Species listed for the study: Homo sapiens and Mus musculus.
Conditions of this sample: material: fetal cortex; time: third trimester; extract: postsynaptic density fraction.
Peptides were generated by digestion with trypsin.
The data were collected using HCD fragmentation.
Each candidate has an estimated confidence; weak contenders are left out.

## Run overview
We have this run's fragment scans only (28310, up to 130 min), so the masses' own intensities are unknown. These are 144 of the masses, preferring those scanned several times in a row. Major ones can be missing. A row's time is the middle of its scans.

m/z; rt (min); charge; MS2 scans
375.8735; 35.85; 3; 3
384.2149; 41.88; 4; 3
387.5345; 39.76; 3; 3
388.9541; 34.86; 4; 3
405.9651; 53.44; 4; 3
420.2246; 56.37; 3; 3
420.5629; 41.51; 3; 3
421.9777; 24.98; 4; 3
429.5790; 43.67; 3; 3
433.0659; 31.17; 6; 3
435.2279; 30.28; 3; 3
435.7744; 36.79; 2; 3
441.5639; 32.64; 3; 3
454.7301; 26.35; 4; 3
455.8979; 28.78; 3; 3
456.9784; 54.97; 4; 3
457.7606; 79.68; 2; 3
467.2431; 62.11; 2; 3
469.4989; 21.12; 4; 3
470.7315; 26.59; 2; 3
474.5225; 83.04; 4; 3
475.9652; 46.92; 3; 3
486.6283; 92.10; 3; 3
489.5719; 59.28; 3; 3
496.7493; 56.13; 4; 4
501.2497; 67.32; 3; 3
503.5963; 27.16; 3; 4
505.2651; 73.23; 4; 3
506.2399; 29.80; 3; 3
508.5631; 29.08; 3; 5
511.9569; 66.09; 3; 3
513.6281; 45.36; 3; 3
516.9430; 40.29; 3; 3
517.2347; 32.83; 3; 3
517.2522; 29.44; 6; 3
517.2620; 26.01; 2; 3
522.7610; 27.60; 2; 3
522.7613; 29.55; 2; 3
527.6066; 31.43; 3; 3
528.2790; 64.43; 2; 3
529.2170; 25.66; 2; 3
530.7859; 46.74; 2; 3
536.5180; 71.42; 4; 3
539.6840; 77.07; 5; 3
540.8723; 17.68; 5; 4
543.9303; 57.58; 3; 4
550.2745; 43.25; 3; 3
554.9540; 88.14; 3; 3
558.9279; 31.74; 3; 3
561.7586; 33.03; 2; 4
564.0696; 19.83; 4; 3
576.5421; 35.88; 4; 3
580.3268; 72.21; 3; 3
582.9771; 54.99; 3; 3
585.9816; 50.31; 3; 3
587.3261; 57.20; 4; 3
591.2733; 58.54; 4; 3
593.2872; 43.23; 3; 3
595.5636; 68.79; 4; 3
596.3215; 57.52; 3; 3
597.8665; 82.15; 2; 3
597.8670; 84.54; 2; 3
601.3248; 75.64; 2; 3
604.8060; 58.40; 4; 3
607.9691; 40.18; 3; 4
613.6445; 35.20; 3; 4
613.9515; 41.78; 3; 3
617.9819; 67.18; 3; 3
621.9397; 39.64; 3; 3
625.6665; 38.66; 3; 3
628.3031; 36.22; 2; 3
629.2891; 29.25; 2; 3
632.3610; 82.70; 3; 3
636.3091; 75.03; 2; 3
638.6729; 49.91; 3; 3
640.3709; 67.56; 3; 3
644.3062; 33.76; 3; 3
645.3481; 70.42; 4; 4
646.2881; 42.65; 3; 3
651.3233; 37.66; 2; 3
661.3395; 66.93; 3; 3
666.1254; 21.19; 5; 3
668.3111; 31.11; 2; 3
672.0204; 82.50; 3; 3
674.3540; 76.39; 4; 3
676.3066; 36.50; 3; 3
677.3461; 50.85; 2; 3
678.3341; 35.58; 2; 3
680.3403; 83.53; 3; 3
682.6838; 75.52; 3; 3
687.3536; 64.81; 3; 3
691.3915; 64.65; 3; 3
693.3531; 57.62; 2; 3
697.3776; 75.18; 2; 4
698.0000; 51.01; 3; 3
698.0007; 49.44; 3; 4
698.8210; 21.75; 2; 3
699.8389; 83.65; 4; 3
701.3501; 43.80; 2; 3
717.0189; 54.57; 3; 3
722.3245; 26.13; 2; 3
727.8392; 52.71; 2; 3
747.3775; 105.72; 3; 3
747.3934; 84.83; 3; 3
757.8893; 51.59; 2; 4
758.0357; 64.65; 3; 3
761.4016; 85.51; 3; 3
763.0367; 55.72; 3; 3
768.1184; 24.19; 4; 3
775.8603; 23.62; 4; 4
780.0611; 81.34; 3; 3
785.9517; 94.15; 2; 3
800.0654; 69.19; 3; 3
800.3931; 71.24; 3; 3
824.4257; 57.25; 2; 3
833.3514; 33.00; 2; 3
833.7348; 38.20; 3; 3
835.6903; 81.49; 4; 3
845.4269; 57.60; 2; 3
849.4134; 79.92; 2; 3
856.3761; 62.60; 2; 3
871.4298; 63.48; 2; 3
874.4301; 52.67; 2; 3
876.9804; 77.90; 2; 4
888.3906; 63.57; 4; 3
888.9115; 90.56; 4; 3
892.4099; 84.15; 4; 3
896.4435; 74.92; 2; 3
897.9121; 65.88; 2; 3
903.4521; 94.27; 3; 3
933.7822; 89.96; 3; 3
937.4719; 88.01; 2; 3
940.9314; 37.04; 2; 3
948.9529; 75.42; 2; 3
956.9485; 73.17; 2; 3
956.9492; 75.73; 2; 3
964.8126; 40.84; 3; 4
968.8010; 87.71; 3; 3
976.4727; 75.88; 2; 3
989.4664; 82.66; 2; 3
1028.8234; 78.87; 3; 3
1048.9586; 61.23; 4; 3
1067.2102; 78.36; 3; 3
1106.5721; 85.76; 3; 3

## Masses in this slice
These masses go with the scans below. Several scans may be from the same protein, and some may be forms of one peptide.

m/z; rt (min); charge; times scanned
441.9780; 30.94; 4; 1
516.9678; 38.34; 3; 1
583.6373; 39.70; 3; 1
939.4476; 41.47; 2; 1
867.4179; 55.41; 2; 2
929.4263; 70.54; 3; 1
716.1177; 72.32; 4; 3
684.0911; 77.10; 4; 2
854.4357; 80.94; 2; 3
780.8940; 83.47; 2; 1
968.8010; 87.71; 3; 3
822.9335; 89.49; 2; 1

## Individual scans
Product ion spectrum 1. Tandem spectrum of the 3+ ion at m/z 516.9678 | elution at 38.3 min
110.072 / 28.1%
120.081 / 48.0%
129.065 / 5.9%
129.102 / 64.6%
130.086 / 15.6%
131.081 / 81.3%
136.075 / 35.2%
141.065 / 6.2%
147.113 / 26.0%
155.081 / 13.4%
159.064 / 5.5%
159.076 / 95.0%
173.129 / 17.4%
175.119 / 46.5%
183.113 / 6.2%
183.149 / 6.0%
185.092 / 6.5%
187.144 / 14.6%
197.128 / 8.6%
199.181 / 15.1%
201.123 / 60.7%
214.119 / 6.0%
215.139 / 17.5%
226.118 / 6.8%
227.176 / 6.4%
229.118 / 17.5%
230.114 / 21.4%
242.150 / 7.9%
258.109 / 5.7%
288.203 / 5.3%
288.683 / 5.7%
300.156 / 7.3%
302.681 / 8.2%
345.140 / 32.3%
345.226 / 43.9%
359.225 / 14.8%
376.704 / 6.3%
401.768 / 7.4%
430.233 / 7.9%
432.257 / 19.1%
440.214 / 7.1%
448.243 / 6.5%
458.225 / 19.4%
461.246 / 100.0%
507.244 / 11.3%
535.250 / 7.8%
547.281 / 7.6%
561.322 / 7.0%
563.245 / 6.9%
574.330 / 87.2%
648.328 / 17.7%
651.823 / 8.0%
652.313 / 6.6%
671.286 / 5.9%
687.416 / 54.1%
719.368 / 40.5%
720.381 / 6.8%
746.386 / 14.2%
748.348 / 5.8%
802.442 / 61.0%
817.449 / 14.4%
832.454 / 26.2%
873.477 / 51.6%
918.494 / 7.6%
Peptide: HGKAPILIATDVASR
Posterior probability: 0.90
Next best: none found
Protein: Probable ATP-dependent RNA helicase DDX5 (DDX5, P17844)
Fragment matches: 110.072 Imm-H, 175.119 y1, 302.681 b6²⁺, 359.225 b7²⁺, 432.257 y4, 547.281 y5, 648.328 y6, 719.368 y7, 832.454 y8
Probably mixed in: SAADLISQAR, 2+, precursor 516.28. Ions: 159.076 b2, 230.114 b3, 345.140 b4, 458.225 b5, 461.246 y4, 574.330 y5, 687.416 y6, 802.442 y7, 873.477 y8

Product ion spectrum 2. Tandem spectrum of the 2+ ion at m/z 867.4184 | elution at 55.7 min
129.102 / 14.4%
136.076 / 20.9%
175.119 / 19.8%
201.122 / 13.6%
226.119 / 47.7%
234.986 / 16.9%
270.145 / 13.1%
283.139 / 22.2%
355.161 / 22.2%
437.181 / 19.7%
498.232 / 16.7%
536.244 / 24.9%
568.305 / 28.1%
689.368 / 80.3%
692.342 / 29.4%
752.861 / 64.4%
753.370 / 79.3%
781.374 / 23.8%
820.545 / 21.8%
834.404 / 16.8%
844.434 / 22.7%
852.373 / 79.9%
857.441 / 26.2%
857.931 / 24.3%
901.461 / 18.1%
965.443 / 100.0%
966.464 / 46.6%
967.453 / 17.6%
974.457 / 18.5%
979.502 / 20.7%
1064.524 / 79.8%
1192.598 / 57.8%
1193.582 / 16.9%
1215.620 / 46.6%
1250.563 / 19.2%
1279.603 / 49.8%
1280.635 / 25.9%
Peptide: TAGPQSQVLC(+57.02)GVVM(+15.99)DR
Posterior probability: 0.99
Next best: none found
Protein: Alpha-adducin (ADD1, P35611)
Fragment matches: 175.119 y1, 226.119 PQ internal, 283.139 GPQ internal, 437.181 y3, 536.244 y4, 692.342 y6, 752.861 y13²⁺, 753.370 y13²⁺ 13C, 781.374 y14²⁺, 852.373 y7, 901.461 y8-CH4SO, 965.443 y8, 1064.524 y9, 1192.598 y10, 1215.620 y11-CH4SO, 1279.603 y11, 1280.635 b13-NH3

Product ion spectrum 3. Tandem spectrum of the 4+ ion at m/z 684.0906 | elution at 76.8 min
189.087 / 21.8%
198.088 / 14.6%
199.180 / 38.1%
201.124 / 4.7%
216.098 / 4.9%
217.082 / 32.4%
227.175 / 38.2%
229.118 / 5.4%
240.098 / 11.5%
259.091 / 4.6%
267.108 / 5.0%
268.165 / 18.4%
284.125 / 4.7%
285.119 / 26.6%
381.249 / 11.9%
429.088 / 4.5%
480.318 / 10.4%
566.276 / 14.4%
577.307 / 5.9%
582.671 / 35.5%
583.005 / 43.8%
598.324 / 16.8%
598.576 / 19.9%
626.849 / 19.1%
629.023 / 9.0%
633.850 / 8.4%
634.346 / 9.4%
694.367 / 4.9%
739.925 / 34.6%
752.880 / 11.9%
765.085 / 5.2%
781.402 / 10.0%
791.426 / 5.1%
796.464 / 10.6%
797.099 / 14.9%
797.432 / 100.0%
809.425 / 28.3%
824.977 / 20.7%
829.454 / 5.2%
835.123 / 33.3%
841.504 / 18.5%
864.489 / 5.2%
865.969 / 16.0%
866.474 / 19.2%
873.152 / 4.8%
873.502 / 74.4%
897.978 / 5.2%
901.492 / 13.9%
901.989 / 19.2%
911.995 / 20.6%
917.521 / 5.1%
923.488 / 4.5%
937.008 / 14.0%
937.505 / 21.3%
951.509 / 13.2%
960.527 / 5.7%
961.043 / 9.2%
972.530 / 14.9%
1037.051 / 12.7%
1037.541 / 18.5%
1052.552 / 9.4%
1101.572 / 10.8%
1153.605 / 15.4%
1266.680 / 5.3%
Peptide: SESEVEEAAAIIAQRPDNPREFFK
Posterior probability: 0.90
Next best: none found
Protein: Drebrin (DBN1, Q16643)
Fragment matches: 189.087 a2, 217.082 b2, 566.276 y9-H2O²⁺, 752.880 y12²⁺, 809.425 y13²⁺, 865.969 y14²⁺, 866.474 y14²⁺ 13C, 901.492 y15²⁺, 901.989 y15²⁺ 13C, 937.008 y16²⁺, 937.505 y7, 972.530 y17²⁺, 1037.051 y18²⁺, 1101.572 y19²⁺
Probably mixed in: GASSPGILVLTTGLSKPFM(+15.99)R, 3+, precursor 683.38. Ions: 216.098 b3, 694.367 y5, 781.402 y6, 951.509 y8, 1052.552 y9, 1153.605 y10

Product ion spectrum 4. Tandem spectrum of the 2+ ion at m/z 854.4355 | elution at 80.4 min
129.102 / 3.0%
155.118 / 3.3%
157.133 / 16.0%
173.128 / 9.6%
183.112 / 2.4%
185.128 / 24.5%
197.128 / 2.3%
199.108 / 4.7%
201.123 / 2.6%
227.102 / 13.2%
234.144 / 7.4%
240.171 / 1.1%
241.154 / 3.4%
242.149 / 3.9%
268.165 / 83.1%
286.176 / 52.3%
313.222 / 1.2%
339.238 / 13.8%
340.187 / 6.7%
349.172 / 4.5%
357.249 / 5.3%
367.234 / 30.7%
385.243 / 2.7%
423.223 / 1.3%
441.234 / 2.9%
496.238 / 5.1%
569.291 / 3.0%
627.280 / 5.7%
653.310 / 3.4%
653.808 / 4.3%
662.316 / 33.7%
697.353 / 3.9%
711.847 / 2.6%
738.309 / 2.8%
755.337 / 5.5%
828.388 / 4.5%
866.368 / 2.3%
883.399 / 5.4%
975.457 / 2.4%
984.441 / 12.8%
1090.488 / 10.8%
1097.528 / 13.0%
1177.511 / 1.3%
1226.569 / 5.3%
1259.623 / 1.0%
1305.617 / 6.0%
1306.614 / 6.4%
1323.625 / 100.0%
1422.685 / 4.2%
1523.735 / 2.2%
Peptide: ALTVPELTQQMFDSK
Posterior probability: 0.99
Next best: none found
Protein: Tubulin beta-2A chain (TUBB2A, Q13885) (or a close relative)
Fragment matches: 129.102 y1-H2O, 157.133 a2, 173.128 TV-CO internal, 183.112 TV-H2O internal, 185.128 b2, 197.128 VP internal, 199.108 PE-CO internal, 201.123 TV internal, 227.102 PE internal, 234.144 y2, 268.165 b3-H2O, 286.176 b3, 340.187 PEL internal, 349.172 y3, 357.249 a4, 367.234 b4-H2O, 385.243 b4, 441.234 PELT internal, 496.238 y4, 569.291 PELTQ internal, 627.280 y5, 653.310 y11-H2O²⁺, 653.808 y11-NH3²⁺, 662.316 y11²⁺, 697.353 PELTQQ internal, 711.847 y12²⁺, 738.309 y6-NH3, 755.337 y6, 866.368 y7-NH3, 883.399 y7, 984.441 y8, 1097.528 y9, 1226.569 y10, 1305.617 y11-H2O, 1306.614 y11-H2O 13C, 1323.625 y11, 1422.685 y12, 1523.735 y13

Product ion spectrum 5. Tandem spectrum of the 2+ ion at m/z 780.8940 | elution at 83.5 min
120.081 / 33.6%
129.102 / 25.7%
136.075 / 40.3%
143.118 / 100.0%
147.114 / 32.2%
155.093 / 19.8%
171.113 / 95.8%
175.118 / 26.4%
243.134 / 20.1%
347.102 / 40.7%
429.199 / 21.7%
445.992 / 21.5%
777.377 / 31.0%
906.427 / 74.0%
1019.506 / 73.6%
Peptide: AVEELLEC(+57.02)LDLEK
Posterior probability: 0.99
Next best: none found
Protein: Unconventional myosin-XVIIIa (MYO18A, Q92614)
Fragment matches: 129.102 y1-H2O, 143.118 a2, 147.114 y1, 171.113 b2, 243.134 EL internal, 429.199 b4, 777.377 y6, 906.427 y7, 1019.506 y8

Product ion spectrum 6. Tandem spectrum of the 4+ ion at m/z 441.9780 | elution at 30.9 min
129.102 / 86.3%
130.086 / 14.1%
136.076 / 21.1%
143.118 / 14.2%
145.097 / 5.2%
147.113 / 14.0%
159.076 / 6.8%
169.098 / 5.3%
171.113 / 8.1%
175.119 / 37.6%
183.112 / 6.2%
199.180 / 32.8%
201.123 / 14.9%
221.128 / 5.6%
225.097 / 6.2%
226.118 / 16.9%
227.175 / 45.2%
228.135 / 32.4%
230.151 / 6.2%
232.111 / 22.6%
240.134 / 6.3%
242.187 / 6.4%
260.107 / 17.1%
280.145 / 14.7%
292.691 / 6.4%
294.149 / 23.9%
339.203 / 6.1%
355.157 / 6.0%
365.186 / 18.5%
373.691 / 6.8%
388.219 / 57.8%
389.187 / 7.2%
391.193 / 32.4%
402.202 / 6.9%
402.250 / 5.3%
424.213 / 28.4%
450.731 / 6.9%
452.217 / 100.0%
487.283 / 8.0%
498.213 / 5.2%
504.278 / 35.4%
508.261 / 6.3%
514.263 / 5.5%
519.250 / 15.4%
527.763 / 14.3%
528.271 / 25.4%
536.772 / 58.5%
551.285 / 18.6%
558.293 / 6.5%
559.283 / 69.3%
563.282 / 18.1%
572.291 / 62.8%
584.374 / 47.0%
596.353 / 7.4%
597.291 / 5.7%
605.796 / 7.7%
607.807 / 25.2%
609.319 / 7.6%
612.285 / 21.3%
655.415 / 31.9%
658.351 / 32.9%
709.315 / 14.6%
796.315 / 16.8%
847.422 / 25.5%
Peptide: C(+57.02)VVHIHTPAGAAVSAM(+15.99)K
Posterior probability: 0.99
Next best: none found
Protein: Alpha-adducin (ADD1, P35611)
Fragment matches: 129.102 y1-H2O, 130.086 y1-NH3, 147.113 y1, 226.118 PAG internal, 230.151 y2-CH4SO, 232.111 a2, 260.107 b2, 294.149 y2, 365.186 y3, 373.691 b6²⁺, 388.219 y4-CH4SO, 424.213 b7²⁺, 450.731 y10-H2O²⁺, 452.217 y4, 508.261 b9²⁺, 527.763 b10-H2O²⁺, 536.772 b10²⁺, 551.285 y5, 563.282 b11-H2O²⁺, 572.291 b11²⁺, 607.807 b12²⁺, 609.319 b5, 847.422 b7

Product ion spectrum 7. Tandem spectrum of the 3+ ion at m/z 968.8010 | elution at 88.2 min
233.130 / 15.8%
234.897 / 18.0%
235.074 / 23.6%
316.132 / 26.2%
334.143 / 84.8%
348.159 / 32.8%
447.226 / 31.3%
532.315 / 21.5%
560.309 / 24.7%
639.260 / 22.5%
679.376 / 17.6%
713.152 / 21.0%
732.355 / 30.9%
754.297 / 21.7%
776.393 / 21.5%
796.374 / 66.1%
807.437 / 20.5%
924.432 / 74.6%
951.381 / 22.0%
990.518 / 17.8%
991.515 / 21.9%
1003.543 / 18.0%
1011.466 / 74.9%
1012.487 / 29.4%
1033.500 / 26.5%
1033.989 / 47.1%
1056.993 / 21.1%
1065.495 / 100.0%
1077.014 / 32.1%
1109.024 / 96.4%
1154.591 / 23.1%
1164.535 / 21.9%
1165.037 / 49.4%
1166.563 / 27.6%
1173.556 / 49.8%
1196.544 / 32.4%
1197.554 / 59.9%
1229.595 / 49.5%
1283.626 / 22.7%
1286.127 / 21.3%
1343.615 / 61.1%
Peptide: VSM(+15.99)ILQSPAFC(+57.02)EELESM(+15.99)IQEQFKK
Posterior probability: 0.90
Next best: none found
Protein: Alpha-adducin (ADD1, P35611)
Fragment matches: 316.132 b3-H2O, 334.143 b3, 348.159 SM(+15.99)I internal, 447.226 b4, 532.315 a5, 560.309 b5, 679.376 y5, 807.437 y6, 1033.500 y17-CH4SO²⁺, 1056.993 y17-NH3²⁺, 1065.495 y17²⁺, 1077.014 y18-CH4SO²⁺, 1109.024 y18²⁺, 1154.591 y9, 1164.535 y19-NH3²⁺, 1165.037 y19-NH3²⁺ 13C, 1229.595 y20²⁺, 1283.626 y10, 1286.127 y21²⁺

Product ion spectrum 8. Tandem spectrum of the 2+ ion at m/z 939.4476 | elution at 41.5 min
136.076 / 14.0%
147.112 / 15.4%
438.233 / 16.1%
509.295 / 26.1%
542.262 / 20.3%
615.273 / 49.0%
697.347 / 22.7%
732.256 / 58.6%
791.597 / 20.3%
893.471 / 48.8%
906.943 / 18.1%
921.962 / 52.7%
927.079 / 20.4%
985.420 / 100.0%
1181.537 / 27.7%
Peptide: (+27.99)-LREDENAEPVGTTYQK
Posterior probability: 0.35
Next best: none found
Protein: Drebrin (DBN1, Q16643), if the peptide is right
Fragment matches: 136.076 Imm-Y, 147.112 y1, 438.233 y3, 697.347 y6, 893.471 y8, 985.420 b8, 1181.537 b10

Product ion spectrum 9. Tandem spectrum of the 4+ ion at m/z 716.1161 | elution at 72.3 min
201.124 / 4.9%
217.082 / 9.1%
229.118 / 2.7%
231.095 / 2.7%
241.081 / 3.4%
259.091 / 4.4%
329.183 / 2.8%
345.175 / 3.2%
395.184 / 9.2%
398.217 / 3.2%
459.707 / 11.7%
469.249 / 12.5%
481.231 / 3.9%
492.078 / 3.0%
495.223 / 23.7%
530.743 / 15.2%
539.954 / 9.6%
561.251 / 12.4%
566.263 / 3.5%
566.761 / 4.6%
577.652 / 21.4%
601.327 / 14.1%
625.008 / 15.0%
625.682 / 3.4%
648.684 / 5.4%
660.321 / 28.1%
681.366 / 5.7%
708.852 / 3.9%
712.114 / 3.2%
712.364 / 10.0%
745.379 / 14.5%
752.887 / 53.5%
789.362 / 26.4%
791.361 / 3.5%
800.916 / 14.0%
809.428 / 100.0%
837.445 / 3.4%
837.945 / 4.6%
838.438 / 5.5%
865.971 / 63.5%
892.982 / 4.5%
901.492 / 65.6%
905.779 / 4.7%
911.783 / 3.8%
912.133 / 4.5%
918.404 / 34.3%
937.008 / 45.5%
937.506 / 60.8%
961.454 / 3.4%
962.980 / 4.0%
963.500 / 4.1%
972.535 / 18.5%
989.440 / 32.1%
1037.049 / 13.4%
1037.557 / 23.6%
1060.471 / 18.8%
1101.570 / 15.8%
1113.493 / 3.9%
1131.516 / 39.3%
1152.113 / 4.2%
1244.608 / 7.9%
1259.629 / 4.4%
Compared with scan 3, this peptide measures about 128.10 Da heavier. The peaks in common include scan 3's y12²⁺, y13²⁺, y14²⁺, y15²⁺, y16²⁺, y17²⁺, y18²⁺ and y19²⁺. Shifted by that mass: that scan's b2 to 345.175 (b3 here).
Peptide: KSESEVEEAAAIIAQRPDNPREFFK
Posterior probability: 0.99
Next best: none found
Protein: Drebrin (DBN1, Q16643)
Fragment matches: 201.124 EV-CO internal, 217.082 SE internal, 229.118 EV internal, 241.081 EE-H2O internal, 259.091 EE internal, 345.175 b3, 395.184 b7²⁺, 459.707 b8²⁺, 469.249 y7²⁺, 495.223 b9²⁺, 530.743 b10²⁺, 539.954 y13³⁺, 561.251 b5, 566.263 b11²⁺, 566.761 b11²⁺ 13C, 577.652 y14³⁺, 601.327 y15³⁺, 625.008 y16³⁺, 648.684 y17³⁺, 660.321 b6, 708.852 y11-NH3²⁺, 752.887 y12²⁺, 789.362 b7, 800.916 y13-NH3²⁺, 809.428 y13²⁺, 865.971 y14²⁺, 892.982 y15-NH3²⁺, 901.492 y15²⁺, 905.779 b24³⁺, 911.783 y24³⁺, 918.404 b8, 937.008 y16²⁺, 937.506 y16²⁺ 13C, 962.980 b18²⁺, 972.535 y17²⁺, 989.440 b9, 1037.049 y18²⁺, 1037.557 y18²⁺ 13C, 1060.471 b10, 1101.570 y19²⁺, 1113.493 b11-H2O, 1131.516 b11, 1244.608 b12

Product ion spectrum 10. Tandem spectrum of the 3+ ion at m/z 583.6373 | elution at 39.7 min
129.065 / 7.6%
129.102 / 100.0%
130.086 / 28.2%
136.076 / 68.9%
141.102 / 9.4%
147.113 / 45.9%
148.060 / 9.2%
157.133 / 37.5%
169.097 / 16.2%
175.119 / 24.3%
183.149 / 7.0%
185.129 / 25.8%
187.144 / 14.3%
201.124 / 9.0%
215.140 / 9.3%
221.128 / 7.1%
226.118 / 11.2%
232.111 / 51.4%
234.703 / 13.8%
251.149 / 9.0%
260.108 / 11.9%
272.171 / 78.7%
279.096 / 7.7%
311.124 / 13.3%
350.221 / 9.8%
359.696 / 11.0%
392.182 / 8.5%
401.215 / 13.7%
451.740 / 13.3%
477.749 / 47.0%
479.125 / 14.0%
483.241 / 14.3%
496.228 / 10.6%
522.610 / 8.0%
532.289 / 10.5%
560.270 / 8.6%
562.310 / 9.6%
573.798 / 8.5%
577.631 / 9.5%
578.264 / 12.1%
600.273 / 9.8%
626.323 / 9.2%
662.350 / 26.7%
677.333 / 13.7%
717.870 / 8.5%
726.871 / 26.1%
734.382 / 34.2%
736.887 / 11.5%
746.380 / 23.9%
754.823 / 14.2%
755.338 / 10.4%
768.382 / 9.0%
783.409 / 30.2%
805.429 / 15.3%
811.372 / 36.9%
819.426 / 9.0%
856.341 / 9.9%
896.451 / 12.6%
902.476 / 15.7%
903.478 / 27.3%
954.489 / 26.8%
Peptide: C(+57.02)VVHIHTPAGAAVSAMK
Posterior probability: 0.90
Next best: none found
Protein: Alpha-adducin (ADD1, P35611)
Fragment matches: 129.102 y1-H2O, 130.086 y1-NH3, 147.113 y1, 226.118 PAG internal, 232.111 a2, 260.108 b2, 350.221 VHI internal, 451.740 y10²⁺, 496.228 b4, 577.631 precursor-H2O³⁺, 734.382 y8, 736.887 y15-NH3²⁺, 746.380 b6, 805.429 y9, 902.476 y10

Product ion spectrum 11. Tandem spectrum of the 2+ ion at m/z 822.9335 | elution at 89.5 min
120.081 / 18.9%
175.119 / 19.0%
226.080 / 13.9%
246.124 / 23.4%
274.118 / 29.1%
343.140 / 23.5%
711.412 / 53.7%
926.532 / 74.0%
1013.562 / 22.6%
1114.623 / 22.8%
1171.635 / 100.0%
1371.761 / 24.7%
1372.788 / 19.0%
Peptide: SWSLGTSPLEVLAER
Posterior probability: 0.90
Next best: none found
Protein: [F-actin]-monooxygenase MICAL3 (MICAL3, Q7RTP6)
Fragment matches: 175.119 y1, 246.124 a2, 274.118 b2, 343.140 b3-H2O, 926.532 y8, 1013.562 y9, 1114.623 y10, 1171.635 y11, 1371.761 y13

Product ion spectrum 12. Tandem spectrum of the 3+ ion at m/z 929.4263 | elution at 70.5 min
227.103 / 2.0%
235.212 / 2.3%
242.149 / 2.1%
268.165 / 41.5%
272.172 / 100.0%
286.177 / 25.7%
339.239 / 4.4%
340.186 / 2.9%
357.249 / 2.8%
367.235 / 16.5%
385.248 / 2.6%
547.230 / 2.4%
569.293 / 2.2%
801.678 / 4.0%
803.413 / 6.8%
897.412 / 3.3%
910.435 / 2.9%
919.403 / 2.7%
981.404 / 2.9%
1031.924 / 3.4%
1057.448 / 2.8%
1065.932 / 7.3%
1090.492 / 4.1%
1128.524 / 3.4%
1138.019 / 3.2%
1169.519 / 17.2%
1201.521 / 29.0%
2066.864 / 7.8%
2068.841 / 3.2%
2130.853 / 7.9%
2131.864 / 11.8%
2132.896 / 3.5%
Peptide: ALTVPELTQQM(+15.99)FDSKNM(+15.99)MAAC(+57.02)DPR
Posterior probability: 0.30
Next best: ALTVPELTQQM(+15.99)FDSKNMM(+15.99)AAC(+57.02)DPR, 0.30; ALTVPELTQQMFDSKNM(+15.99)M(+15.99)AAC(+57.02)DPR, 0.30
These differ only in where the modification sits.
Protein: Tubulin beta-2A chain (TUBB2A, Q13885) (or a close relative)
Fragment matches, assuming the first: 227.103 PE internal, 268.165 b3-H2O, 272.172 y2, 286.177 b3, 340.186 PEL internal, 357.249 a4, 367.235 b4-H2O, 385.248 b4, 547.230 y4, 569.293 PELTQ internal, 981.404 y16²⁺, 1031.924 y17²⁺, 1169.519 y20-CH4SO²⁺, 1201.521 y20²⁺

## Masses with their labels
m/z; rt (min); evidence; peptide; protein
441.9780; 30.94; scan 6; C(+57.02)VVHIHTPAGAAVSAM(+15.99)K; ADD1
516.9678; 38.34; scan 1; HGKAPILIATDVASR; DDX5
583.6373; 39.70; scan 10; C(+57.02)VVHIHTPAGAAVSAMK; ADD1
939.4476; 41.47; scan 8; (+27.99)-LREDENAEPVGTTYQK (only a guess); DBN1, if the peptide is right
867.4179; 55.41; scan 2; TAGPQSQVLC(+57.02)GVVM(+15.99)DR; ADD1
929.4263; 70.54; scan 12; ALTVPELTQQM(+15.99)FDSKNM(+15.99)MAAC(+57.02)DPR (site uncertain); TUBB2A (or a close relative)
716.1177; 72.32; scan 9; KSESEVEEAAAIIAQRPDNPREFFK; DBN1
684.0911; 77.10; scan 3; SESEVEEAAAIIAQRPDNPREFFK; DBN1
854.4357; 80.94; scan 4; ALTVPELTQQMFDSK; TUBB2A (or a close relative)
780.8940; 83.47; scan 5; AVEELLEC(+57.02)LDLEK; MYO18A
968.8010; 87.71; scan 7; VSM(+15.99)ILQSPAFC(+57.02)EELESM(+15.99)IQEQFKK; ADD1
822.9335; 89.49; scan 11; SWSLGTSPLEVLAER; MICAL3

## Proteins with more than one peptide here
- Scans 2, 6, 7 and 10: 3 peptides of Alpha-adducin (ADD1, P35611). These scans cover residues 58-81, 236-252 and 516-531 of its 737 residues.
- Scans 3 and 9: 2 peptides of Drebrin (DBN1, Q16643). These scans cover residues 271-295 of its 649 residues. Scan 8 may belong here too.
- Scans 4 and 12: 2 peptides of Tubulin beta-2A chain (TUBB2A, Q13885). These scans cover residues 283-306 of its 445 residues. Each could also come from a close relative.